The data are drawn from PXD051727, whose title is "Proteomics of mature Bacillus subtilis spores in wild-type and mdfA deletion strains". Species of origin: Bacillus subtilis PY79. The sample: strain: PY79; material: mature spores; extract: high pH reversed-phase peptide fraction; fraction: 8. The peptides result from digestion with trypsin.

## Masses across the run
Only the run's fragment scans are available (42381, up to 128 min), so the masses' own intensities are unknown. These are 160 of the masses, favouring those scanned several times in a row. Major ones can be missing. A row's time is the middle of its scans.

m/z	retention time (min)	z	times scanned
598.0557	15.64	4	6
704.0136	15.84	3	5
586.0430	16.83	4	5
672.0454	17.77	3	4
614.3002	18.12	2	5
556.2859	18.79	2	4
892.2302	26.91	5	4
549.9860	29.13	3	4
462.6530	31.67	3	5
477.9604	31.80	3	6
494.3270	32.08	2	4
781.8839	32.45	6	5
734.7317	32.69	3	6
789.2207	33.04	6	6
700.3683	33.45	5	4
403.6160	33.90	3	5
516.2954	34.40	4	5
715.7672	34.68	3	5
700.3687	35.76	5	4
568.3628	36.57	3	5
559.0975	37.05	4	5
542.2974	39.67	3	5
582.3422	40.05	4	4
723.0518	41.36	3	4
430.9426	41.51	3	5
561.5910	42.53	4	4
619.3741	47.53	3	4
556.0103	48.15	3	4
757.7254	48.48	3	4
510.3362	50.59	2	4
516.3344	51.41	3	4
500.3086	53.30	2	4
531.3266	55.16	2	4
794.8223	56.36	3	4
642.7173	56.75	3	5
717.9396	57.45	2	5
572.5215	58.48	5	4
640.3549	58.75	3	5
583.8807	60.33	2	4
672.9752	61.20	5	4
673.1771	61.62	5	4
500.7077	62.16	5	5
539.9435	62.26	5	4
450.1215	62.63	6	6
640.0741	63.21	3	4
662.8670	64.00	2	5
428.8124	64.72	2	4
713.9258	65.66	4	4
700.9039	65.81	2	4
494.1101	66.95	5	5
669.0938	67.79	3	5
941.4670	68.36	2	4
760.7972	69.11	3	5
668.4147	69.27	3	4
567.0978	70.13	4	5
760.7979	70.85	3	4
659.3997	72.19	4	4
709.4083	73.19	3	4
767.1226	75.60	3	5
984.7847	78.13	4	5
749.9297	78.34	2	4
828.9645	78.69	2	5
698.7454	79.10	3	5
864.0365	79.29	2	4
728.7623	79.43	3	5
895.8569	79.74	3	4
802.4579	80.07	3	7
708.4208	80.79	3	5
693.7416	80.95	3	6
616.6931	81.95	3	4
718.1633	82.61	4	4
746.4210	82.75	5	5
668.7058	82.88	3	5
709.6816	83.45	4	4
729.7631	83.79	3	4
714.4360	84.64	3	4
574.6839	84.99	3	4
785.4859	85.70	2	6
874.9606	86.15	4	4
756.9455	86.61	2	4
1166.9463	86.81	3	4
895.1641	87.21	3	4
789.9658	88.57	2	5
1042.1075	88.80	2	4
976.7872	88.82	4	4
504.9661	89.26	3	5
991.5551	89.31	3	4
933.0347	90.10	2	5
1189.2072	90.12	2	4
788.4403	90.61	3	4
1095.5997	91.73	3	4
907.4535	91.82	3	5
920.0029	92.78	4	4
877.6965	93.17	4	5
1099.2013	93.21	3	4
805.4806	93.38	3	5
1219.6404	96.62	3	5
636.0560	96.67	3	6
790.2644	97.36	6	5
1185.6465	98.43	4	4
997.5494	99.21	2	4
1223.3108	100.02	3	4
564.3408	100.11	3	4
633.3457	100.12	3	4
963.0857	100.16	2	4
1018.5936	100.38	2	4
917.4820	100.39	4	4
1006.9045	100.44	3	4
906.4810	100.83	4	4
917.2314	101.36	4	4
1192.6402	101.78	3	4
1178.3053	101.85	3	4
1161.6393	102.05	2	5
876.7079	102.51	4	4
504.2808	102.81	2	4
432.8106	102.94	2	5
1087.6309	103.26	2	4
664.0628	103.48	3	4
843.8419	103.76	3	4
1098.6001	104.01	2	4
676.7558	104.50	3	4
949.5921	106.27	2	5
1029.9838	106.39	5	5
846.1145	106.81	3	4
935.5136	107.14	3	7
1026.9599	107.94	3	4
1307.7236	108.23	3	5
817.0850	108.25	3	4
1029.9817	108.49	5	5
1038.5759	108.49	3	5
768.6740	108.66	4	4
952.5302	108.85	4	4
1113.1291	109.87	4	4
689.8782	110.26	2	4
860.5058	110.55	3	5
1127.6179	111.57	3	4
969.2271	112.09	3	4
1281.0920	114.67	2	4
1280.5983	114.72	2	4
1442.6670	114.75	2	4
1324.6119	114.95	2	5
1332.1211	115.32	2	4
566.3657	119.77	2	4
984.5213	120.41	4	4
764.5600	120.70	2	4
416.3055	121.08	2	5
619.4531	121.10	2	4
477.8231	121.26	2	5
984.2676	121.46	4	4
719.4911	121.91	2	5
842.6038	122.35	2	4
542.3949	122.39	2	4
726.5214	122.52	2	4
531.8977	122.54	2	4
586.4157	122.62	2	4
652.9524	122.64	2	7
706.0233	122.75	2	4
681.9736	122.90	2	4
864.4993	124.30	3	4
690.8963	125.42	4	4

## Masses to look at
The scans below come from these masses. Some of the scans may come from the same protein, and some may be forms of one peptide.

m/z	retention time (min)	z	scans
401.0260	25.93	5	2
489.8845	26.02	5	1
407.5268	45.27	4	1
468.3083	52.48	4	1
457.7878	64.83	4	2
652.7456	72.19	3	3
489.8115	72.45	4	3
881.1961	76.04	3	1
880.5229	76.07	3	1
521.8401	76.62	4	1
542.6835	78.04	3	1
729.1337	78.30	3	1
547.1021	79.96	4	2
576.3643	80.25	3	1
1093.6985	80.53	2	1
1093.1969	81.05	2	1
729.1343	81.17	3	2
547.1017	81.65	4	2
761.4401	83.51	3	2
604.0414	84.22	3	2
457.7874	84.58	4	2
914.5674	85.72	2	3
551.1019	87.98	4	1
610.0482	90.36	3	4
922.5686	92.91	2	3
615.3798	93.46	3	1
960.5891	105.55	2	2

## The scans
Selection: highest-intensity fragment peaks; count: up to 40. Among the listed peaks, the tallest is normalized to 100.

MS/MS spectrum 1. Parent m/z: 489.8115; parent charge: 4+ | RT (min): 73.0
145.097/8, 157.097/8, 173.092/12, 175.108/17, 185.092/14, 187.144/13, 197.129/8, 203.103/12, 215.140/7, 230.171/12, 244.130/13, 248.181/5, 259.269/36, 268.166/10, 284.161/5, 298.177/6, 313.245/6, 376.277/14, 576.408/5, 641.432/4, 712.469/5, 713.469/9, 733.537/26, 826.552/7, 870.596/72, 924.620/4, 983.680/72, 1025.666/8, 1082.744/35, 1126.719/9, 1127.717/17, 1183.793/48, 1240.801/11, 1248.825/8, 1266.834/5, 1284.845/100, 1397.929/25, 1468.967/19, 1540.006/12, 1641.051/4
Peak identities:
mz,ion
376.277,y1 +K[TMT6plex]
733.537,y2 +K[TMT6plex]
870.596,y3 +H
983.680,y4 +L
1082.744,y5 +V
1183.793,y6 +T
1284.845,y7 +T
1397.929,y8 +I
1468.967,y9 +A
1540.006,y10 +A
1641.051,y11 +T
203.103,b2 +TT
1266.834,y7-H2O
185.092,b2-H2O
298.177,b3-H2O
175.108,a2
145.097,internal-TA-CO
173.092,internal-TA
187.144,internal-TL-CO
197.129,internal-TL-H2O
215.140,internal-TL
244.130,internal-TAA
230.171,cleaved tag
Candidate: TTLTAAITTVLHK[TMT6plex]K[TMT6plex]
Estimated confidence: 99%
Protein: Elongation factor Tu (tuf, P33166)

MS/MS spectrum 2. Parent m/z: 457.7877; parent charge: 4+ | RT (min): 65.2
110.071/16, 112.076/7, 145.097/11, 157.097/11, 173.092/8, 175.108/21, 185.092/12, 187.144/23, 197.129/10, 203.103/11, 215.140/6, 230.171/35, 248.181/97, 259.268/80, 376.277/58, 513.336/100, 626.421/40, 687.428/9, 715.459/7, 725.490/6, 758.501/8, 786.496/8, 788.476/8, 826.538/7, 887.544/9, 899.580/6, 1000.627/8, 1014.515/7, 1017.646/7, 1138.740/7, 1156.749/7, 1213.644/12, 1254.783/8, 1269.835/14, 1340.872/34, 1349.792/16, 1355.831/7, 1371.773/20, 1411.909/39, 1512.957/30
Peak identities:
mz,ion
376.277,y1 +K[TMT6plex]
513.336,y2 +H
626.421,y3 +L
725.490,y4 +V
826.538,y5 +T
788.476,b6
110.071,imm(H)
230.171,cleaved tag
Candidate: [TMT6plex]-TTLTAAITTVLHK[TMT6plex]
Estimated confidence: 99%
Protein: Elongation factor Tu (tuf, P33166)

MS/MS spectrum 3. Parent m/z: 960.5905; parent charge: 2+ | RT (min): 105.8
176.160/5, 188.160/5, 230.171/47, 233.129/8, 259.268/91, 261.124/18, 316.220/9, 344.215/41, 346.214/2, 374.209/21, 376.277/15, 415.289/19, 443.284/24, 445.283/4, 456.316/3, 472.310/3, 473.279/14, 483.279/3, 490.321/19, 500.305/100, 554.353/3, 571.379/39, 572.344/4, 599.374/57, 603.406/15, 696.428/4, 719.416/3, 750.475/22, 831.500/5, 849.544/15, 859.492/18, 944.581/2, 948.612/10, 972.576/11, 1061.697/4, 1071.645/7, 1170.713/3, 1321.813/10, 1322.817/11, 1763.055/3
Peak identities:
mz,ion
376.277,y1 +K[TMT6plex]
490.321,y2 +N
603.406,y3 +L
750.475,y4 +F
849.544,y5 +V
948.612,y6 +V
1061.697,y7 +I
1321.813,y9 +PY
344.215,b1 +[TMT6plex]-N
443.284,b2 +V
500.305,b3 +G
599.374,b4 +V
696.428,b5 +P
859.492,b6 +Y
972.576,b7 +I
1071.645,b8 +V
1170.713,b9 +V
483.279,b3-NH3
316.220,a1
415.289,a2
472.310,a3
571.379,a4
831.500,a6
944.581,a7
233.129,internal-PY-CO
261.124,internal-PY
346.214,internal-VVF
374.209,internal-PYI
473.279,internal-VPYI
572.344,internal-PYIVV
719.416,internal-PYIVVF
230.171,cleaved tag
1322.817,y9 M+1
Candidate: [TMT6plex]-NVGVPYIVVFLNK[TMT6plex]
Estimated confidence: 99%
Protein: Elongation factor Tu (tuf, P33166)

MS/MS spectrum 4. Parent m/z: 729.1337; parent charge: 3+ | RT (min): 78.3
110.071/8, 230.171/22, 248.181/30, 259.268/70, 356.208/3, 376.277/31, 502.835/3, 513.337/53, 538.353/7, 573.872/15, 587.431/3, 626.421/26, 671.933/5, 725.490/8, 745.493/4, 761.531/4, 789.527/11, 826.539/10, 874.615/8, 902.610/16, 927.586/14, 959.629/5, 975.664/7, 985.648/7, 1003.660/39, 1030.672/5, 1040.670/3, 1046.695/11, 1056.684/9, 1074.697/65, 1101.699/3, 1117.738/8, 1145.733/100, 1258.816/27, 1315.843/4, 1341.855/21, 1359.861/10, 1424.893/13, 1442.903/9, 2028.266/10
Compared with scan 2, the neutral mass is about 357.26 Da heavier. Recurring here: that scan's y1, y2, y3, y4 and y5. Shifted by that mass: scan 2's b6 to 1145.733 (b7 here).
Peak identities:
mz,ion
376.277,y1 +K[TMT6plex]
513.337,y2 +H
626.421,y3 +L
725.490,y4 +V
826.539,y5 +T
927.586,y6 +T
1040.670,y7 +I
587.431,b1 +[TMT6plex]-K[TMT6plex]
789.527,b3 +TT
902.610,b4 +L
1003.660,b5 +T
1074.697,b6 +A
1145.733,b7 +A
1258.816,b8 +I
1359.861,b9 +T
985.648,b5-H2O
1056.684,b6-H2O
1341.855,b9-H2O
1442.903,b10-H2O
761.531,a3
874.615,a4
975.664,a5
1046.695,a6
1117.738,a7
110.071,imm(H)
230.171,cleaved tag
Candidate: [TMT6plex]-K[TMT6plex]TTLTAAITTVLHK[TMT6plex]
Estimated confidence: 99%
Protein: Elongation factor Tu (tuf, P33166)

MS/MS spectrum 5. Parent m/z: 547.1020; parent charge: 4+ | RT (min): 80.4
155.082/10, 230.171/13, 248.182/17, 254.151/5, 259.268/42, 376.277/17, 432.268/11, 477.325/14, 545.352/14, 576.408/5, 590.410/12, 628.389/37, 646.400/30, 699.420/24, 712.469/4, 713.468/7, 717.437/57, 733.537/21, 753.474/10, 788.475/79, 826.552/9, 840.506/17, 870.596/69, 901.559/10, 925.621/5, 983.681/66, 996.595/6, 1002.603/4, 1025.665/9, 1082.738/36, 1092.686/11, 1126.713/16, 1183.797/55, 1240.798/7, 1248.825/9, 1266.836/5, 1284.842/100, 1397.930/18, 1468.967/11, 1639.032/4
Against scan 1, the neutral mass is about 229.16 Da heavier. Recurring here: that scan's y1, y2, y3, y4, y6, y7, y8 and y9. Shifted by that mass: that scan's b2 to 432.268.
Peak identities:
mz,ion
376.277,y1 +K[TMT6plex]
733.537,y2 +K[TMT6plex]
870.596,y3 +H
983.681,y4 +L
1183.797,y6 +TV
1284.842,y7 +T
1397.930,y8 +I
1468.967,y9 +A
432.268,b2 +[TMT6plex]-TT
545.352,b3 +L
646.400,b4 +T
717.437,b5 +A
788.475,b6 +A
901.559,b7 +I
1002.603,b8 +T
1266.836,y7-H2O
628.389,b4-H2O
699.420,b5-H2O
230.171,cleaved tag
Candidate: [TMT6plex]-TTLTAAITTVLHK[TMT6plex]K[TMT6plex]
Estimated confidence: 99%
Protein: Elongation factor Tu (tuf, P33166)

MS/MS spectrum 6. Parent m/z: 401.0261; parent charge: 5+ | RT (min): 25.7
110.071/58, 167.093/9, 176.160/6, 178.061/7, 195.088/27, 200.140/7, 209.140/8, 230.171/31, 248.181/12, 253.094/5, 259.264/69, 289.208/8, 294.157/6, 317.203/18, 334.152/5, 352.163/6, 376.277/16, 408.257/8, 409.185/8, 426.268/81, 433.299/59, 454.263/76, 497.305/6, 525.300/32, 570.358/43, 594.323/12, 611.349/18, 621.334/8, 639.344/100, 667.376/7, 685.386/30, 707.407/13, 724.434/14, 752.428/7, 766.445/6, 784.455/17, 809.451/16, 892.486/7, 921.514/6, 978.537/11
Peak identities:
mz,ion
376.277,y1 +K[TMT6plex]
433.299,y2 +G
570.358,y3 +H
685.386,y4 +D
784.455,y5 +V
921.514,y6 +H
978.537,y7 +G
317.203,b1 +[TMT6plex]-S
454.263,b2 +H
525.300,b3 +A
639.344,b4 +N
752.428,b5 +I
809.451,b6 +G
667.376,y4-H2O
766.445,y5-H2O
621.334,b4-H2O
892.486,b7-H2O
289.208,a1
426.268,a2
497.305,a3
611.349,a4
724.434,a5
167.093,internal-GH-CO
195.088,internal-GH
253.094,internal-DH
294.157,internal-GHV
352.163,internal-HVD
409.185,internal-GHVD
110.071,imm(H)
230.171,cleaved tag
Candidate: [TMT6plex]-SHANIGTIGHVDHGK[TMT6plex]
Estimated confidence: 99%
Protein: Elongation factor Tu (tuf, P33166)

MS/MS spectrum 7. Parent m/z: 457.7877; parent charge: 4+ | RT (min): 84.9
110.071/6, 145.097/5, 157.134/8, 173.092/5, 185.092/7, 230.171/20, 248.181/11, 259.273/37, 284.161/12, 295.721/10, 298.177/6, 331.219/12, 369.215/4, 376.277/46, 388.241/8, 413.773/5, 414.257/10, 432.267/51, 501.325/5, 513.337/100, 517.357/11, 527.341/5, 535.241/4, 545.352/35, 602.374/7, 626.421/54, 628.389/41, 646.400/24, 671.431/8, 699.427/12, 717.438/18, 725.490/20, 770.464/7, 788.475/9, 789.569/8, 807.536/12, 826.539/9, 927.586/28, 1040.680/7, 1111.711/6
The same precursor as scan 2, but 20 min later. Shared peaks include scan 2's b6, y1, y2, y3, y4 and y5.
Peak identities:
mz,ion
376.277,y1 +K[TMT6plex]
513.337,y2 +H
626.421,y3 +L
725.490,y4 +V
826.539,y5 +T
413.773,y5++
927.586,y6 +T
1040.680,y7 +I
1111.711,y8 +A
331.219,b1 +[TMT6plex]-T
432.267,b2 +T
545.352,b3 +L
646.400,b4 +T
717.438,b5 +A
788.475,b6 +A
414.257,b2-H2O
527.341,b3-H2O
628.389,b4-H2O
699.427,b5-H2O
770.464,b6-H2O
517.357,a3
145.097,internal-TA-CO
173.092,internal-TA
110.071,imm(H)
230.171,cleaved tag
Candidate: [TMT6plex]-TTLTAAITTVLHK[TMT6plex]
Estimated confidence: 99%
Protein: Elongation factor Tu (tuf, P33166)

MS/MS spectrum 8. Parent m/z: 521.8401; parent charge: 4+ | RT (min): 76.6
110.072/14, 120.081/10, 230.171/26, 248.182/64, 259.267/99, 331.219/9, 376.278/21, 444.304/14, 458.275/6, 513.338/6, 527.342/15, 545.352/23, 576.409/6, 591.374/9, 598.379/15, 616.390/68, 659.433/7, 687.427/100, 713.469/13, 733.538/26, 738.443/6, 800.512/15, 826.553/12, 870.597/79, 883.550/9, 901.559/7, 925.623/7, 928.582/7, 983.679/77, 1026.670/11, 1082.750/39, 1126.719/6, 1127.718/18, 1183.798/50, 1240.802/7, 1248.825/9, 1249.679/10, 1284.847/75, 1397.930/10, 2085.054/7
Relative to scan 5, this peptide measures about 101.05 Da lighter. The peaks in common include that scan's y1, y2, y3, y4, y6, y7 and y8. Moved by the same mass: that scan's b2 to 331.219 (b1 here), b3 to 444.304 (b2 here), b4 to 545.352 (b3 here), b5 to 616.390 (b4 here), b6 to 687.427 (b5 here).
Peak identities:
mz,ion
376.278,y1 +K[TMT6plex]
733.538,y2 +K[TMT6plex]
870.597,y3 +H
983.679,y4 +L
1082.750,y5 +V
1183.798,y6 +T
1284.847,y7 +T
1397.930,y8 +I
331.219,b1 +[TMT6plex]-T
444.304,b2 +L
545.352,b3 +T
616.390,b4 +A
687.427,b5 +A
800.512,b6 +I
901.559,b7 +T
527.342,b3-H2O
598.379,b4-H2O
883.550,b7-H2O
659.433,a5
110.072,imm(H)
230.171,cleaved tag
Candidate: [TMT6plex]-TLTAAITTVLHK[TMT6plex]K[TMT6plex]
Estimated confidence: 99%
Protein: Elongation factor Tu (tuf, P33166)

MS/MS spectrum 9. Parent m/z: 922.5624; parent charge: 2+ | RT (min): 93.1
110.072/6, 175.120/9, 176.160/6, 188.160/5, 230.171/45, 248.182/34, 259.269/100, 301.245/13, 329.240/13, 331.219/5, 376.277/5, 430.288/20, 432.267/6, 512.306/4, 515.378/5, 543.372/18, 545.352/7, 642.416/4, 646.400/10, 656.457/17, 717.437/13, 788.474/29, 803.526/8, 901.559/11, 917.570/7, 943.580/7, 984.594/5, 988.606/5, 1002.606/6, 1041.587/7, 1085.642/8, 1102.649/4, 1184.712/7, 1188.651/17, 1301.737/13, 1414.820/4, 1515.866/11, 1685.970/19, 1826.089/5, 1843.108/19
Against scan 2, the neutral mass is about 15.99 Da heavier. Shared peaks include scan 2's b6 and y1. Shifted by that mass: scan 2's y3 to 642.416.
Peak identities:
mz,ion
376.277,y1 +K[TMT6plex]
642.416,y3 +LH[Oxidation]
943.580,y6 +TTV
331.219,b1 +[TMT6plex]-T
432.267,b2 +T
545.352,b3 +L
646.400,b4 +T
717.437,b5 +A
788.474,b6 +A
901.559,b7 +I
1002.606,b8 +T
512.306,y2-NH3
984.594,b8-H2O
1085.642,b9-H2O
1184.712,b10-H2O
110.072,imm(H)
230.171,cleaved tag
Candidate: [TMT6plex]-TTLTAAITTVLH[Oxidation]K[TMT6plex]
Estimated confidence: 75%
Protein: Elongation factor Tu (tuf, P33166), if the peptide is right

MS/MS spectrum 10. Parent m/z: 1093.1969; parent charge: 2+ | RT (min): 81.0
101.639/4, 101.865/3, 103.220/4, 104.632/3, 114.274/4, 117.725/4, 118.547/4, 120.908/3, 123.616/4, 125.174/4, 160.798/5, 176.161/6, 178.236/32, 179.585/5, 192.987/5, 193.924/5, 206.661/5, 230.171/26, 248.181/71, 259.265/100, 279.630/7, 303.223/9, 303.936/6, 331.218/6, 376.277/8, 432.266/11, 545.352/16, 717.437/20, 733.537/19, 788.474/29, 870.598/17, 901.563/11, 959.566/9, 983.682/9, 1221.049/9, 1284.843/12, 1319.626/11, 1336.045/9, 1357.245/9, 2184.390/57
The same neutral mass as scan 5, at another charge. Recurring here: scan 5's b5, b6, b7, y1, y2, y3, y4 and y7.
Peak identities:
mz,ion
376.277,y1 +K[TMT6plex]
733.537,y2 +K[TMT6plex]
870.598,y3 +H
983.682,y4 +L
1284.843,y7 +TTV
331.218,b1 +[TMT6plex]-T
432.266,b2 +T
545.352,b3 +L
717.437,b5 +TA
788.474,b6 +A
901.563,b7 +I
303.223,a1
230.171,cleaved tag
Candidate: [TMT6plex]-TTLTAAITTVLHK[TMT6plex]K[TMT6plex]
Estimated confidence: 99%
Protein: Elongation factor Tu (tuf, P33166)

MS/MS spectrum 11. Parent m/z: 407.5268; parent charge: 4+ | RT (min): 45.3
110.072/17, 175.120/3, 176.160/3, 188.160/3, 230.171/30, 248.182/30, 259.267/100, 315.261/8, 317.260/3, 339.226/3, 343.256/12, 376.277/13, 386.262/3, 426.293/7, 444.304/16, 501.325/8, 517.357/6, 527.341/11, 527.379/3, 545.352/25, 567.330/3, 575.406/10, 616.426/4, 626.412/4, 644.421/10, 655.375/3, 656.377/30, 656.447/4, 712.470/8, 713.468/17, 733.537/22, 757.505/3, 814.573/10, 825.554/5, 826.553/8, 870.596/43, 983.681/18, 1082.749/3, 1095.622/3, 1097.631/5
Compared with scan 1, this peptide measures about 329.14 Da lighter. The peaks in common include that scan's y1, y2, y3, y4 and y5.
Peak identities:
mz,ion
376.277,y1 +K[TMT6plex]
733.537,y2 +K[TMT6plex]
870.596,y3 +H
983.681,y4 +L
1082.749,y5 +V
343.256,b1 +[TMT6plex]-I
444.304,b2 +T
545.352,b3 +T
644.421,b4 +V
757.505,b5 +L
626.412,b7++ +HK[TMT6plex]
426.293,b2-H2O
527.341,b3-H2O
315.261,a1
517.357,a3
616.426,a4
110.072,imm(H)
230.171,cleaved tag
Candidate: [TMT6plex]-ITTVLHK[TMT6plex]K[TMT6plex]
Estimated confidence: 99%
Protein: Elongation factor Tu (tuf, P33166)

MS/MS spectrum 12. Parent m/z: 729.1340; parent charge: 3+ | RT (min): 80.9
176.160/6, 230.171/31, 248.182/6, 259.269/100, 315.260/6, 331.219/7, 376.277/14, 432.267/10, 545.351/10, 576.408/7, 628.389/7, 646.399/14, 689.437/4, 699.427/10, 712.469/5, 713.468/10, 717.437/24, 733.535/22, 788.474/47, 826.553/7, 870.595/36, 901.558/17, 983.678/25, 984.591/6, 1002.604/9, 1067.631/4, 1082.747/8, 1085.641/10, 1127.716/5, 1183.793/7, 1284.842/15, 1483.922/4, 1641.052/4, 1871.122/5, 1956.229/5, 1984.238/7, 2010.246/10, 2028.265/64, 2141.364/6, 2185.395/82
The same neutral mass as scan 10, in a different charge state and at about the same time. The peaks in common include scan 10's b5, b6, b7, y1, y2, y3, y4 and y7.
Peak identities:
mz,ion
376.277,y1 +K[TMT6plex]
733.535,y2 +K[TMT6plex]
870.595,y3 +H
983.678,y4 +L
1082.747,y5 +V
1183.793,y6 +T
1284.842,y7 +T
1641.052,y11
331.219,b1 +[TMT6plex]-T
432.267,b2 +T
545.351,b3 +L
646.399,b4 +T
717.437,b5 +A
788.474,b6 +A
901.558,b7 +I
1002.604,b8 +T
628.389,b4-H2O
699.427,b5-H2O
984.591,b8-H2O
1085.641,b9-H2O
689.437,a5
2185.395,parent
230.171,cleaved tag
Candidate: [TMT6plex]-TTLTAAITTVLHK[TMT6plex]K[TMT6plex]
Estimated confidence: 99%
Protein: Elongation factor Tu (tuf, P33166)

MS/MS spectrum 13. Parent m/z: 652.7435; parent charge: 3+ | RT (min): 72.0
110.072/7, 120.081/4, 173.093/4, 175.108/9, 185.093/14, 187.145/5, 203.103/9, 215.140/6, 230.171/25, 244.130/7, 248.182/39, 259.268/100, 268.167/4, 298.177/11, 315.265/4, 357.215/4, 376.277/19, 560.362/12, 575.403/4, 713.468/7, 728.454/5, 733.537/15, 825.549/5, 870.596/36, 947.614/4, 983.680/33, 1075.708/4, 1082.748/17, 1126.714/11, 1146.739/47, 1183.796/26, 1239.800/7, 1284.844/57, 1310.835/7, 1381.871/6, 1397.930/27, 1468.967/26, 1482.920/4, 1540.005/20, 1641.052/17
The same neutral mass as scan 1, at another charge. Recurring here: scan 1's y4, y5, y6, y7, y8, y9, y10 and y11.
Peak identities:
mz,ion
376.277,y1 +K[TMT6plex]
733.537,y2 +K[TMT6plex]
870.596,y3 +H
983.680,y4 +L
1082.748,y5 +V
1183.796,y6 +T
1284.844,y7 +T
1397.930,y8 +I
1468.967,y9 +A
1540.005,y10 +A
1641.052,y11 +T
203.103,b2 +TT
185.093,b2-H2O
298.177,b3-H2O
175.108,a2
173.093,internal-TA
187.145,internal-TL-CO
215.140,internal-TL
244.130,internal-TAA
357.215,internal-LTAA
110.072,imm(H)
230.171,cleaved tag
Candidate: TTLTAAITTVLHK[TMT6plex]K[TMT6plex]
Estimated confidence: 99%
Protein: Elongation factor Tu (tuf, P33166)

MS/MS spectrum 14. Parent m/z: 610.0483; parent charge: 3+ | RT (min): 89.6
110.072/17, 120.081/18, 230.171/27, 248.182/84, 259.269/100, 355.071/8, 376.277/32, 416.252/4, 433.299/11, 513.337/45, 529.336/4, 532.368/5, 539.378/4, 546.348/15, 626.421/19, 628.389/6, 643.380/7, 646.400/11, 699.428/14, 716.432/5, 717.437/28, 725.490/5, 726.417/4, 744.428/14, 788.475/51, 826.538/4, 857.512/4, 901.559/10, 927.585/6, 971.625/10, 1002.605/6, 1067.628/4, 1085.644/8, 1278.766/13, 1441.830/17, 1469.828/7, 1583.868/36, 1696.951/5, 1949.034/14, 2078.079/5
The same neutral mass as scan 2, in a different charge state, but 24 min later. Shared peaks include that scan's b6, y1, y2, y3, y4 and y5.
Peak identities:
mz,ion
376.277,y1 +K[TMT6plex]
513.337,y2 +H
626.421,y3 +L
725.490,y4 +V
826.538,y5 +T
927.585,y6 +T
646.400,b4
717.437,b5 +A
788.475,b6 +A
901.559,b7 +I
1002.605,b8 +T
628.389,b4-H2O
699.428,b5-H2O
1085.644,b9-H2O
110.072,imm(H)
230.171,cleaved tag
Candidate: [TMT6plex]-TTLTAAITTVLHK[TMT6plex]
Estimated confidence: 99%
Protein: Elongation factor Tu (tuf, P33166)

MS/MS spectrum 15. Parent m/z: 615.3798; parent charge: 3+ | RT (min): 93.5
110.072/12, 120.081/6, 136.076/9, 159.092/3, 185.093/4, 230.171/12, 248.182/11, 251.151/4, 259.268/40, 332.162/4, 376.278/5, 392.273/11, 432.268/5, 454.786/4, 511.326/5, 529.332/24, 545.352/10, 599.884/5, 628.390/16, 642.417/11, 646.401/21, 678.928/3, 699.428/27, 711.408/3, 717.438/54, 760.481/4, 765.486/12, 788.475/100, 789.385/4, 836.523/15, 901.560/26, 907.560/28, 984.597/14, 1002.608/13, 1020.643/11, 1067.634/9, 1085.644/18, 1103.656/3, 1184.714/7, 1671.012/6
Relative to scan 14, the neutral mass is about 15.99 Da heavier. Recurring here: that scan's b4, b5, b6, b7, b8 and y1. Moved by the same mass: that scan's y2 to 529.332, y3 to 642.417.
Peak identities:
mz,ion
376.278,y1 +K[TMT6plex]
529.332,y2 +H[Oxidation]
642.417,y3 +L
432.268,b2 +[TMT6plex]-TT
545.352,b3 +L
646.401,b4 +T
717.438,b5 +A
788.475,b6 +A
901.560,b7 +I
1002.608,b8 +T
1103.656,b9 +T
628.390,b4-H2O
699.428,b5-H2O
984.597,b8-H2O
1085.644,b9-H2O
1184.714,b10-H2O
760.481,a6
110.072,imm(H)
230.171,cleaved tag
Candidate: [TMT6plex]-TTLTAAITTVLH[Oxidation]K[TMT6plex]
Estimated confidence: 90%
Protein: Elongation factor Tu (tuf, P33166)

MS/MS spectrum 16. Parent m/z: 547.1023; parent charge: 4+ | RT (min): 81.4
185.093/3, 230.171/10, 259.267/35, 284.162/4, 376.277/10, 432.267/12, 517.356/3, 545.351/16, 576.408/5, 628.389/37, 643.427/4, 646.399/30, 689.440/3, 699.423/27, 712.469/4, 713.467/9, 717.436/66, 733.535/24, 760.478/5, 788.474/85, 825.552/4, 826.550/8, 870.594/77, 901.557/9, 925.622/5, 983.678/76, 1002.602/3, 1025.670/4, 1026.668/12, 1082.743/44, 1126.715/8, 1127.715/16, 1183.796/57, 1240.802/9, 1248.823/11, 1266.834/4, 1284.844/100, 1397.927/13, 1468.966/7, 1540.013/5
Same neutral mass as scan 12, in a different charge state and at about the same time. Shared peaks include that scan's b8, y1, y2, y3, y4, y5, y6 and y7.
Peak identities:
mz,ion
376.277,y1 +K[TMT6plex]
733.535,y2 +K[TMT6plex]
870.594,y3 +H
983.678,y4 +L
1082.743,y5 +V
1183.796,y6 +T
1284.844,y7 +T
1397.927,y8 +I
1468.966,y9 +A
1540.013,y10 +A
432.267,b2 +[TMT6plex]-TT
545.351,b3 +L
646.399,b4 +T
717.436,b5 +A
788.474,b6 +A
901.557,b7 +I
1002.602,b8 +T
1266.834,y7-H2O
628.389,b4-H2O
699.423,b5-H2O
517.356,a3
689.440,a5
760.478,a6
230.171,cleaved tag
Candidate: [TMT6plex]-TTLTAAITTVLHK[TMT6plex]K[TMT6plex]
Estimated confidence: 99%
Protein: Elongation factor Tu (tuf, P33166)

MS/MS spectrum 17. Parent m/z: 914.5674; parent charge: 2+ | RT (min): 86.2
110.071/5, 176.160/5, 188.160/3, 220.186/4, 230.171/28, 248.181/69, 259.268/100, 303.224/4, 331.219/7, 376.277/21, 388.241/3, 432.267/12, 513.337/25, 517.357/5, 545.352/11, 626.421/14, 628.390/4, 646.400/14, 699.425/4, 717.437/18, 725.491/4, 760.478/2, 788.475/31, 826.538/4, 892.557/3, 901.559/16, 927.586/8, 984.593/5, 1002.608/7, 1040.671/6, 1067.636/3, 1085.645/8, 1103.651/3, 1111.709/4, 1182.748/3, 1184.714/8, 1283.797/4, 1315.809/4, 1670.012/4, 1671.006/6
Same neutral mass as scan 2, at another charge, but 21 min later. The peaks in common include that scan's b6, y1, y2, y3, y4 and y5.
Peak identities:
mz,ion
376.277,y1 +K[TMT6plex]
513.337,y2 +H
626.421,y3 +L
725.491,y4 +V
826.538,y5 +T
927.586,y6 +T
1040.671,y7 +I
1111.709,y8 +A
1182.748,y9 +A
1283.797,y10 +T
331.219,b1 +[TMT6plex]-T
432.267,b2 +T
545.352,b3 +L
646.400,b4 +T
717.437,b5 +A
788.475,b6 +A
901.559,b7 +I
1002.608,b8 +T
1103.651,b9 +T
1315.809,b11 +VL
628.390,b4-H2O
699.425,b5-H2O
984.593,b8-H2O
1085.645,b9-H2O
1184.714,b10-H2O
303.224,a1
517.357,a3
760.478,a6
110.071,imm(H)
230.171,cleaved tag
Candidate: [TMT6plex]-TTLTAAITTVLHK[TMT6plex]
Estimated confidence: 99%
Protein: Elongation factor Tu (tuf, P33166)

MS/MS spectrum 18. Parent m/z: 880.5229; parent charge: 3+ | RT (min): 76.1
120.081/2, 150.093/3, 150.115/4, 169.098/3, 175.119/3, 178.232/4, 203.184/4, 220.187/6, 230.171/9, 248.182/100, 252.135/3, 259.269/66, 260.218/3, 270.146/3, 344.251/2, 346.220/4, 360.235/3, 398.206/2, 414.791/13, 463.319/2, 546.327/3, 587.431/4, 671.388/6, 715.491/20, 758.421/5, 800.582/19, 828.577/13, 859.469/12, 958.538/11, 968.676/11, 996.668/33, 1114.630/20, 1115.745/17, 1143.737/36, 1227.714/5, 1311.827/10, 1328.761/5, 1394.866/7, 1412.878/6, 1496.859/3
Peak identities:
mz,ion
175.119,y1 +R
671.388,y7
758.421,y8 +S
859.469,y9 +T
958.538,y10 +V
1114.630,y12 +GV
1227.714,y13 +I
1328.761,y14 +T
1496.859,y16 +PA
587.431,b1 +[TMT6plex]-K[TMT6plex]
715.491,b2 +Q
828.577,b3 +I
414.791,b3++
463.319,b4++ +P
996.668,b5 +A
1143.737,b6 +F
1311.827,b8 +PA
1412.878,b9 +T
1394.866,b9-H2O
800.582,a3
968.676,a5
1115.745,a6
169.098,internal-PA
252.135,internal-PAT-H2O
270.146,internal-PAT
398.206,internal-PTGAA
120.081,imm(F)
230.171,cleaved tag
Candidate: [TMT6plex]-K[TMT6plex]QIPAFPATIGVVTSPTGAAVR
Estimated confidence: 99%
Protein: Exodeoxyribonuclease 7 large subunit (xseA, P54521)

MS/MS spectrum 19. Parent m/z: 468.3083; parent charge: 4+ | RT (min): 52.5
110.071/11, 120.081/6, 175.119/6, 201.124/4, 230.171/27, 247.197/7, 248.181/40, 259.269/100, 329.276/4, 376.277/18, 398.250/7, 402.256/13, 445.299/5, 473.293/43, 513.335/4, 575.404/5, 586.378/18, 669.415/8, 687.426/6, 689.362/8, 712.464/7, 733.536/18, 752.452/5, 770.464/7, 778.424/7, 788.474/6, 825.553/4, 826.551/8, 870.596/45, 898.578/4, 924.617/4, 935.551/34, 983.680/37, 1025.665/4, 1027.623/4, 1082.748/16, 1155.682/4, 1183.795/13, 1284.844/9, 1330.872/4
Against scan 13, the neutral mass is about 86.00 Da lighter. The peaks in common include scan 13's y1, y2, y3, y4, y5, y6 and y7.
Peak identities:
mz,ion
376.277,y1 +K[TMT6plex]
733.536,y2 +K[TMT6plex]
870.596,y3 +H
983.680,y4 +L
1082.748,y5 +V
1183.795,y6 +T
1284.844,y7 +T
402.256,b2 +[TMT6plex]-TA
473.293,b3 +A
586.378,b4 +I
687.426,b5 +T
788.474,b6 +T
669.415,b5-H2O
770.464,b6-H2O
445.299,a3
201.124,internal-TV
110.071,imm(H)
230.171,cleaved tag
Candidate: [TMT6plex]-TAAITTVLHK[TMT6plex]K[TMT6plex]
Estimated confidence: 99%
Protein: Elongation factor Tu (tuf, P33166)

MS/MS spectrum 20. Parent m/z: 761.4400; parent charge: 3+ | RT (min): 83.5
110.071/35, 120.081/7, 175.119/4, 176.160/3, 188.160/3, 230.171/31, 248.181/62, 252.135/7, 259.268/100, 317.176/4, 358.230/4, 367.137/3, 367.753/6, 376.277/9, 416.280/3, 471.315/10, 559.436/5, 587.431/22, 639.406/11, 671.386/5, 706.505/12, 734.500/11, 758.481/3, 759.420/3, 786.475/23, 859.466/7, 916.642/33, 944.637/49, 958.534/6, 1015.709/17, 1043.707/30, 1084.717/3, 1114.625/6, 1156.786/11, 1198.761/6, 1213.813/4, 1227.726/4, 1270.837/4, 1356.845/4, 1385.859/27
Compared with scan 18, this peptide measures about 357.25 Da lighter. Shared peaks include scan 18's y1, y7, y9, y10 and y12. Moved by the same mass: scan 18's b5 to 639.406 (b4 here), b6 to 786.475 (b5 here).
Peak identities:
mz,ion
175.119,y1 +R
671.386,y7
859.466,y9 +TS
958.534,y10 +V
1114.625,y12 +GV
358.230,b1 +[TMT6plex]-Q
471.315,b2 +I
639.406,b4 +PA
786.475,b5 +F
758.481,a5
120.081,imm(F)
230.171,cleaved tag
Candidate: [TMT6plex]-QIPAFPATIGVVTSPTGAAVR
Estimated confidence: 90%
Protein: Exodeoxyribonuclease 7 large subunit (xseA, P54521)

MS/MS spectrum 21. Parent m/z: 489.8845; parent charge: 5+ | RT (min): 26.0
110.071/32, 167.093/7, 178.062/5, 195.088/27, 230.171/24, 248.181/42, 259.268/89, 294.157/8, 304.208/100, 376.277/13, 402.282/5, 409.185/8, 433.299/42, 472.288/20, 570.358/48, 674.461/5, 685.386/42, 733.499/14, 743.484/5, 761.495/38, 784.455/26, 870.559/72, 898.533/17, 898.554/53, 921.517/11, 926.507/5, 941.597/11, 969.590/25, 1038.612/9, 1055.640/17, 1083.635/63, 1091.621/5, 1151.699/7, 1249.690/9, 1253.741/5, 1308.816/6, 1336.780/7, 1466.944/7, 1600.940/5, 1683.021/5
Against scan 6, the neutral mass is about 444.29 Da heavier. Shared peaks include scan 6's y1, y2, y3, y4, y5 and y6. Shifted by that mass: that scan's b1 to 761.495 (b3 here), b2 to 898.554 (b4 here), b3 to 969.590 (b5 here), b4 to 1083.635 (b6 here), b6 to 1253.741 (b8 here).
Peak identities:
mz,ion
376.277,y1 +K[TMT6plex]
433.299,y2 +G
570.358,y3 +H
685.386,y4 +D
784.455,y5 +V
921.517,y6 +H
1091.621,y8 +IG
1249.690,y10 +GT
674.461,b2 +[TMT6plex]-SK[TMT6plex]
761.495,b3 +S
898.554,b4 +H
969.590,b5 +A
1083.635,b6 +N
1253.741,b8 +IG
743.484,b3-H2O
1336.780,b9-H2O
733.499,a3
870.559,a4
941.597,a5
1055.640,a6
167.093,internal-GH-CO
195.088,internal-GH
294.157,internal-GHV
409.185,internal-GHVD
110.071,imm(H)
230.171,cleaved tag
Candidate: [TMT6plex]-SK[TMT6plex]SHANIGTIGHVDHGK[TMT6plex]
Estimated confidence: 99%
Protein: Elongation factor Tu (tuf, P33166)

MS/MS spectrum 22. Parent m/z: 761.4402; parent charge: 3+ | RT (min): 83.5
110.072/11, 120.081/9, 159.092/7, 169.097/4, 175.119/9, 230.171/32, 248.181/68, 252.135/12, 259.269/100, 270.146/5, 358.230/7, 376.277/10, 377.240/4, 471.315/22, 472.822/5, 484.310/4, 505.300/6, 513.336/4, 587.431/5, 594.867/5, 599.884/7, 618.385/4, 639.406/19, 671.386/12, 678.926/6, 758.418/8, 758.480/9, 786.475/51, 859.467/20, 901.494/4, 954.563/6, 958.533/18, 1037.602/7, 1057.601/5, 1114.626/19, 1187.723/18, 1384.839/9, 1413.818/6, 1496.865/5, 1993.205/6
The same precursor as scan 20 and at about the same time. The peaks in common include that scan's b2, b4, b5, y1, y7, y9, y10 and y12.
Peak identities:
mz,ion
175.119,y1 +R
671.386,y7
758.418,y8 +S
859.467,y9 +T
958.533,y10 +V
1057.601,y11 +V
1114.626,y12 +G
358.230,b1 +[TMT6plex]-Q
471.315,b2 +I
639.406,b4 +PA
786.475,b5 +F
954.563,b7 +PA
1037.602,b8-H2O
758.480,a5
252.135,internal-PAT-H2O
270.146,internal-PAT
120.081,imm(F)
230.171,cleaved tag
Candidate: [TMT6plex]-QIPAFPATIGVVTSPTGAAVR
Estimated confidence: 99%
Protein: Exodeoxyribonuclease 7 large subunit (xseA, P54521)

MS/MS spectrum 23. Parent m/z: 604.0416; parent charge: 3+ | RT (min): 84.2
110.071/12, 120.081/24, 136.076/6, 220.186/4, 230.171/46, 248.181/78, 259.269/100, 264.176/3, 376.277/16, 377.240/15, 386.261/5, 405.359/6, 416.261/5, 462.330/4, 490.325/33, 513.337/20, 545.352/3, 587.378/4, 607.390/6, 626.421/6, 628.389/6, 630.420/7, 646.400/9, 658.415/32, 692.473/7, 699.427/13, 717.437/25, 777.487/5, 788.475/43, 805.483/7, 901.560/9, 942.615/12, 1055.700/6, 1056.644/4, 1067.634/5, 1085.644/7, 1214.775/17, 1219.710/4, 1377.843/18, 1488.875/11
Peak identities:
mz,ion
376.277,y1 +K[TMT6plex]
513.337,y2 +H
626.421,y3 +L
545.352,b3 +[TMT6plex]-TTL
646.400,b4 +T
717.437,b5 +A
788.475,b6 +A
901.560,b7 +I
1085.644,b9 +T[Dehydrated]T
628.389,b4-H2O
699.427,b5-H2O
1067.634,b9-H2O
110.071,imm(H)
230.171,cleaved tag
Candidate: [TMT6plex]-TTLTAAIT[Dehydrated]TVLHK[TMT6plex]
Estimated confidence: 45%
Other contenders: [TMT6plex]-TTLTAAITT[Dehydrated]VLHK[TMT6plex] (45%)
Protein: Elongation factor Tu (tuf, P33166)

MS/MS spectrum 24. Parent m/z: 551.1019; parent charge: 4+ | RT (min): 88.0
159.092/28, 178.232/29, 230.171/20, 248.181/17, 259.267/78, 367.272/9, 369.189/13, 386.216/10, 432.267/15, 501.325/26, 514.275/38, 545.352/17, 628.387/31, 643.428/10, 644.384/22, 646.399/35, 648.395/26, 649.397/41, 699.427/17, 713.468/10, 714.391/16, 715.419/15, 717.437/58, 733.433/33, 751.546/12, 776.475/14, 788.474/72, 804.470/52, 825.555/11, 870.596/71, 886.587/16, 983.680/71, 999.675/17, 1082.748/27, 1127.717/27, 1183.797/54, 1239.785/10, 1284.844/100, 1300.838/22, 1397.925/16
Peak identities: no assignments
Candidate: not identified

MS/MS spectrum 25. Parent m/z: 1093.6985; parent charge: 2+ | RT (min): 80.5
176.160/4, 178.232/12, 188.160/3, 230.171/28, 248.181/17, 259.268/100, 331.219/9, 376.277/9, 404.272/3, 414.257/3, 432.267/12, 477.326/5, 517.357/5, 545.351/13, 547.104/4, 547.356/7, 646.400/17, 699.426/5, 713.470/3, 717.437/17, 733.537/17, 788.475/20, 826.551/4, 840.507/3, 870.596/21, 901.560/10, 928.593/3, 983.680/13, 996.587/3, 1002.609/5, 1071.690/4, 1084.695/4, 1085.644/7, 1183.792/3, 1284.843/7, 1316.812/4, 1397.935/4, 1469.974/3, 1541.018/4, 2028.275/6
Peak identities:
mz,ion
376.277,y1 +K[TMT6plex]
733.537,y2 +K[TMT6plex]
870.596,y3 +H
983.680,y4 +L
1183.792,y6 +TV
1284.843,y7 +T
1397.935,y8 +I
331.219,b1 +[TMT6plex]-T
432.267,b2 +T
545.351,b3 +L
646.400,b4 +T
717.437,b5 +A
788.475,b6 +A
901.560,b7 +I
1002.609,b8 +T
414.257,b2-H2O
699.426,b5-H2O
1085.644,b9-H2O
404.272,a2
517.357,a3
1084.695,parent-NH3++
230.171,cleaved tag
Candidate: [TMT6plex]-TTLTAAITTVLHK[TMT6plex]K[TMT6plex] with an M+1 precursor
Estimated confidence: 99%
Protein: Elongation factor Tu (tuf, P33166)

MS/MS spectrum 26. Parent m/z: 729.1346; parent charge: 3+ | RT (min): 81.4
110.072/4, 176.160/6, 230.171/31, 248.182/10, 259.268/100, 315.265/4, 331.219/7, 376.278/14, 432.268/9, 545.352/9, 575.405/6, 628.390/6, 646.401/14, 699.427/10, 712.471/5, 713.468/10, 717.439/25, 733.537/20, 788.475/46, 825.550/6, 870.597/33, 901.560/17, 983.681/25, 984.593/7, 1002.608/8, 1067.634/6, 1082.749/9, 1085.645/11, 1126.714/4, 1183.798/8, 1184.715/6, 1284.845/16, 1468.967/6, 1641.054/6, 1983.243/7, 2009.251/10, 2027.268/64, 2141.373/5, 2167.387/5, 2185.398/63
Same precursor as scan 12. The peaks in common include scan 12's y1, y2, y3, y4, y5, y6, y7 and y11.
Peak identities:
mz,ion
376.278,y1 +K[TMT6plex]
733.537,y2 +K[TMT6plex]
870.597,y3 +H
983.681,y4 +L
1082.749,y5 +V
1183.798,y6 +T
1284.845,y7 +T
1468.967,y9 +AI
1641.054,y11 +TA
331.219,b1 +[TMT6plex]-T
432.268,b2 +T
545.352,b3 +L
646.401,b4 +T
717.439,b5 +A
788.475,b6 +A
901.560,b7 +I
1002.608,b8 +T
628.390,b4-H2O
699.427,b5-H2O
984.593,b8-H2O
1085.645,b9-H2O
1184.715,b10-H2O
2185.398,parent
110.072,imm(H)
230.171,cleaved tag
Candidate: [TMT6plex]-TTLTAAITTVLHK[TMT6plex]K[TMT6plex]
Estimated confidence: 99%
Protein: Elongation factor Tu (tuf, P33166)

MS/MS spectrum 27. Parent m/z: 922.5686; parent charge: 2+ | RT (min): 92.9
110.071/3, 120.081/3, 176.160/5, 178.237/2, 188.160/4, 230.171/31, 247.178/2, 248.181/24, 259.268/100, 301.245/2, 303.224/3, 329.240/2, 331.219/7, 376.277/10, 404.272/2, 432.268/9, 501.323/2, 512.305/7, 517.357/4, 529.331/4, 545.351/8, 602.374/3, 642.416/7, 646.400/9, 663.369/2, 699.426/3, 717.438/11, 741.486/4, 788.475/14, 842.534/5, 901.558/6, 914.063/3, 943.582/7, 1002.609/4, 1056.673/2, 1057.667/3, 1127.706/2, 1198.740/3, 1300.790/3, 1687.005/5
The same neutral mass as scan 15, at another charge. Shared peaks include that scan's b4, b5, b6, b7, b8, y1, y2 and y3.
Peak identities:
mz,ion
376.277,y1 +K[TMT6plex]
529.331,y2 +H[Oxidation]
642.416,y3 +L
741.486,y4 +V
842.534,y5 +T
943.582,y6 +T
1056.673,y7 +I
1127.706,y8 +A
1198.740,y9 +A
331.219,b1 +[TMT6plex]-T
432.268,b2 +T
545.351,b3 +L
646.400,b4 +T
717.438,b5 +A
788.475,b6 +A
901.558,b7 +I
1002.609,b8 +T
512.305,y2-NH3
699.426,b5-H2O
303.224,a1
404.272,a2
517.357,a3
914.063,parent-NH3++
110.071,imm(H)
230.171,cleaved tag
Candidate: [TMT6plex]-TTLTAAITTVLH[Oxidation]K[TMT6plex]
Estimated confidence: 90%
Protein: Elongation factor Tu (tuf, P33166)

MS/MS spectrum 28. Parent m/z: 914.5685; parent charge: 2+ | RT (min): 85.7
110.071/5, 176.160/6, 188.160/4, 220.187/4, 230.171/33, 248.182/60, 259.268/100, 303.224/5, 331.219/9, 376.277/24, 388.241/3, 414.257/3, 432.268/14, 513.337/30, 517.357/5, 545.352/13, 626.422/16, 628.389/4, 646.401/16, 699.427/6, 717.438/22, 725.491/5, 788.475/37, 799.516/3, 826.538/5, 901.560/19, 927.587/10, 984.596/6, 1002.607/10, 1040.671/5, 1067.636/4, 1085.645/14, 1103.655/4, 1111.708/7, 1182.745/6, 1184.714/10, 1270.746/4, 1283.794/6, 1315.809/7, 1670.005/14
The same neutral mass as scan 14, in a different charge state, but 4 min earlier. The peaks in common include that scan's b7, b8, y1, y2, y3, y4, y5 and y6.
Peak identities:
mz,ion
376.277,y1 +K[TMT6plex]
513.337,y2 +H
626.422,y3 +L
725.491,y4 +V
826.538,y5 +T
927.587,y6 +T
1040.671,y7 +I
1111.708,y8 +A
1182.745,y9 +A
1283.794,y10 +T
331.219,b1 +[TMT6plex]-T
432.268,b2 +T
545.352,b3 +L
646.401,b4 +T
717.438,b5 +A
788.475,b6 +A
901.560,b7 +I
1002.607,b8 +T
1103.655,b9 +T
1315.809,b11 +VL
414.257,b2-H2O
628.389,b4-H2O
699.427,b5-H2O
984.596,b8-H2O
1085.645,b9-H2O
1184.714,b10-H2O
303.224,a1
517.357,a3
110.071,imm(H)
230.171,cleaved tag
Candidate: [TMT6plex]-TTLTAAITTVLHK[TMT6plex]
Estimated confidence: 99%
Protein: Elongation factor Tu (tuf, P33166)

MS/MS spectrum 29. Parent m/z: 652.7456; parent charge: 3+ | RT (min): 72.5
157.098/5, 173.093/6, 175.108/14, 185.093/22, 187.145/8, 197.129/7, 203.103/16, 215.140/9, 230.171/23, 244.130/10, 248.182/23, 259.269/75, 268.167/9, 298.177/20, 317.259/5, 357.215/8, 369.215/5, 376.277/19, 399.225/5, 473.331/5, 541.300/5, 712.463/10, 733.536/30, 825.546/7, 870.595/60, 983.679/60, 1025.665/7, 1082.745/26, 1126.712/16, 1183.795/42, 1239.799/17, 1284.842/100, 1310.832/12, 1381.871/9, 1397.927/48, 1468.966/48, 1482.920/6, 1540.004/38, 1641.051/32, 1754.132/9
Same neutral mass as scan 1, at another charge and at about the same time. The peaks in common include that scan's y4, y5, y6, y7, y8, y9, y10 and y11.
Peak identities:
mz,ion
376.277,y1 +K[TMT6plex]
733.536,y2 +K[TMT6plex]
870.595,y3 +H
983.679,y4 +L
1082.745,y5 +V
1183.795,y6 +T
1284.842,y7 +T
1397.927,y8 +I
1468.966,y9 +A
1540.004,y10 +A
1641.051,y11 +T
1754.132,y12 +L
203.103,b2 +TT
185.093,b2-H2O
298.177,b3-H2O
399.225,b4-H2O
541.300,b6-H2O
175.108,a2
173.093,internal-TA
187.145,internal-TL-CO
197.129,internal-TL-H2O
215.140,internal-TL
244.130,internal-TAA
357.215,internal-LTAA
230.171,cleaved tag
Candidate: TTLTAAITTVLHK[TMT6plex]K[TMT6plex]
Estimated confidence: 99%
Protein: Elongation factor Tu (tuf, P33166)

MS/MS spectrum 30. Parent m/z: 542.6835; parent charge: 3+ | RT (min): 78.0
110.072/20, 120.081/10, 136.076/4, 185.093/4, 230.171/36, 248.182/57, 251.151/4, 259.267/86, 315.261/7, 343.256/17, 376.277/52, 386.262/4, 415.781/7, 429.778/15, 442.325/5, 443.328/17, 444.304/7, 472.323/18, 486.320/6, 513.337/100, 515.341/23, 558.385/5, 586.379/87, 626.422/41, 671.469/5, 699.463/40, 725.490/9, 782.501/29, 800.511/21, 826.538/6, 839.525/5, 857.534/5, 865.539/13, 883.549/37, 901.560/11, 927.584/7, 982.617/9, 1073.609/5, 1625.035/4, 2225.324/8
Relative to scan 17, this peptide measures about 202.09 Da lighter. Recurring here: scan 17's y1, y2, y3, y4, y5 and y6. Moved by the same mass: that scan's b3 to 343.256 (b1 here), b4 to 444.304 (b2 here), b5 to 515.341 (b3 here), b6 to 586.379 (b4 here), b7 to 699.463 (b5 here).
Peak identities:
mz,ion
376.277,y1 +K[TMT6plex]
513.337,y2 +H
626.422,y3 +L
725.490,y4 +V
826.538,y5 +T
927.584,y6 +T
343.256,b1 +[TMT6plex]-L
444.304,b2 +T
515.341,b3 +A
586.379,b4 +A
699.463,b5 +I
800.511,b6 +T
901.560,b7 +T
782.501,b6-H2O
883.549,b7-H2O
982.617,b8-H2O
315.261,a1
558.385,a4
671.469,a5
251.151,internal-LH
110.072,imm(H)
230.171,cleaved tag
Candidate: [TMT6plex]-LTAAITTVLHK[TMT6plex]
Estimated confidence: 99%
Protein: Elongation factor Tu (tuf, P33166)

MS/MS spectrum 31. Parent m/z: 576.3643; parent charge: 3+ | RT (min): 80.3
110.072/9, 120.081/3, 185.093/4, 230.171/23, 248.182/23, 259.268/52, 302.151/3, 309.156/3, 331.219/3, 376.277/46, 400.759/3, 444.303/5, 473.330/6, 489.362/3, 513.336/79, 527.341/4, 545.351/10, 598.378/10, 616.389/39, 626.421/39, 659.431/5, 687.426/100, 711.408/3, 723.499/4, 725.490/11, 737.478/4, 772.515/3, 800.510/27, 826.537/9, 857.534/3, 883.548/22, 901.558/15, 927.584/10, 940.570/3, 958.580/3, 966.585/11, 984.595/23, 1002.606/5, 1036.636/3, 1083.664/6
Against scan 30, this peptide measures about 101.04 Da heavier. The peaks in common include scan 30's y1, y2, y3, y4, y5 and y6. Moved by the same mass: that scan's b1 to 444.303 (b2 here), b2 to 545.351 (b3 here), b3 to 616.389 (b4 here), b4 to 687.426 (b5 here), b5 to 800.510 (b6 here).
Peak identities:
mz,ion
376.277,y1 +K[TMT6plex]
513.336,y2 +H
626.421,y3 +L
725.490,y4 +V
826.537,y5 +T
927.584,y6 +T
331.219,b1 +[TMT6plex]-T
444.303,b2 +L
545.351,b3 +T
616.389,b4 +A
687.426,b5 +A
800.510,b6 +I
901.558,b7 +T
1002.606,b8 +T
527.341,b3-H2O
598.378,b4-H2O
883.548,b7-H2O
984.595,b8-H2O
1083.664,b9-H2O
659.431,a5
772.515,a6
110.072,imm(H)
230.171,cleaved tag
Candidate: [TMT6plex]-TLTAAITTVLHK[TMT6plex]
Estimated confidence: 99%
Protein: Elongation factor Tu (tuf, P33166)

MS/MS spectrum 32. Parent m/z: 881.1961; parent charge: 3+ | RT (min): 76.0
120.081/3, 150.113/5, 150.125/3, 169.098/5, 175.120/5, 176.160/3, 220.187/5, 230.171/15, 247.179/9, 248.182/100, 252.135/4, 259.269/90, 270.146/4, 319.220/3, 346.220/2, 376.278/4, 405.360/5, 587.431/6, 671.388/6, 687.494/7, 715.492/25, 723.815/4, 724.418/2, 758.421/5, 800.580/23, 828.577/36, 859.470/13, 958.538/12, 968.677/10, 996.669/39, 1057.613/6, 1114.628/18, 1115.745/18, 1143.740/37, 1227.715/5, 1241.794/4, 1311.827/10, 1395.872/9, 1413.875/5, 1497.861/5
Peak identities:
mz,ion
175.120,y1 +R
671.388,y7
758.421,y8 +S
859.470,y9 +T
958.538,y10 +V
1057.613,y11 +V
1114.628,y12 +G
1227.715,y13 +I
587.431,b1 +[TMT6plex]-K[TMT6plex]
715.492,b2 +Q
828.577,b3 +I
996.669,b5 +PA
1143.740,b6 +F
1311.827,b8 +PA
687.494,a2
800.580,a3
968.677,a5
1115.745,a6
169.098,internal-PA
252.135,internal-PAT-H2O
270.146,internal-PAT
120.081,imm(F)
230.171,cleaved tag
Candidate: [TMT6plex]-K[TMT6plex]QIPAFPATIGVVTSPTGAAVR with an M+2 precursor
Estimated confidence: 99%
Protein: Exodeoxyribonuclease 7 large subunit (xseA, P54521)

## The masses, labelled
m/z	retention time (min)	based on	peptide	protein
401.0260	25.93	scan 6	[TMT6plex]-SHANIGTIGHVDHGK[TMT6plex]	tuf
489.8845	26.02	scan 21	[TMT6plex]-SK[TMT6plex]SHANIGTIGHVDHGK[TMT6plex]	tuf
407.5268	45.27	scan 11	[TMT6plex]-ITTVLHK[TMT6plex]K[TMT6plex]	tuf
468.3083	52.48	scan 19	[TMT6plex]-TAAITTVLHK[TMT6plex]K[TMT6plex]	tuf
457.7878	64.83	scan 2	[TMT6plex]-TTLTAAITTVLHK[TMT6plex]	tuf
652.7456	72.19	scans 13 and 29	TTLTAAITTVLHK[TMT6plex]K[TMT6plex]	tuf
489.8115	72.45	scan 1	TTLTAAITTVLHK[TMT6plex]K[TMT6plex]	tuf
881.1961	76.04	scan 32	[TMT6plex]-K[TMT6plex]QIPAFPATIGVVTSPTGAAVR with an M+2 precursor	xseA
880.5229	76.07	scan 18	[TMT6plex]-K[TMT6plex]QIPAFPATIGVVTSPTGAAVR	xseA
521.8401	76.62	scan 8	[TMT6plex]-TLTAAITTVLHK[TMT6plex]K[TMT6plex]	tuf
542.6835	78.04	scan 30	[TMT6plex]-LTAAITTVLHK[TMT6plex]	tuf
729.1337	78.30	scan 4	[TMT6plex]-K[TMT6plex]TTLTAAITTVLHK[TMT6plex]	tuf
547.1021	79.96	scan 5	[TMT6plex]-TTLTAAITTVLHK[TMT6plex]K[TMT6plex]	tuf
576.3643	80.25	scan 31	[TMT6plex]-TLTAAITTVLHK[TMT6plex]	tuf
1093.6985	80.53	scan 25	[TMT6plex]-TTLTAAITTVLHK[TMT6plex]K[TMT6plex] with an M+1 precursor	tuf
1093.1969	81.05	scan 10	[TMT6plex]-TTLTAAITTVLHK[TMT6plex]K[TMT6plex]	tuf
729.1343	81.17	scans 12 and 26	[TMT6plex]-TTLTAAITTVLHK[TMT6plex]K[TMT6plex]	tuf
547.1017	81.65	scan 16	[TMT6plex]-TTLTAAITTVLHK[TMT6plex]K[TMT6plex]	tuf
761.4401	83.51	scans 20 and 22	[TMT6plex]-QIPAFPATIGVVTSPTGAAVR	xseA
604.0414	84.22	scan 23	[TMT6plex]-TTLTAAIT[Dehydrated]TVLHK[TMT6plex] (site uncertain)	tuf
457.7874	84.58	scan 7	[TMT6plex]-TTLTAAITTVLHK[TMT6plex]	tuf
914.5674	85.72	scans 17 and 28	[TMT6plex]-TTLTAAITTVLHK[TMT6plex]	tuf
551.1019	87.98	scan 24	unassigned	-
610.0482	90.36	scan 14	[TMT6plex]-TTLTAAITTVLHK[TMT6plex]	tuf
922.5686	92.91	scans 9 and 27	[TMT6plex]-TTLTAAITTVLH[Oxidation]K[TMT6plex]	tuf
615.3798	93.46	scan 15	[TMT6plex]-TTLTAAITTVLH[Oxidation]K[TMT6plex]	tuf
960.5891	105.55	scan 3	[TMT6plex]-NVGVPYIVVFLNK[TMT6plex]	tuf

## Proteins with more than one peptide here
- Scans 1, 2, 3, 4, 5, 6, 7, 8, 10, 11, 12, 13, 14, 15, 16, 17, 19, 21, 23, 25, 26, 27, 28, 29, 30 and 31: 11 peptides of Elongation factor Tu (tuf, P33166). These scans cover residues 9-39 and 126-138 of its 396 residues. Scan 9 may belong here too.
- Scans 18, 20, 22 and 32: 2 peptides of Exodeoxyribonuclease 7 large subunit (xseA, P54521). These scans cover residues 132-153 of its 448 residues.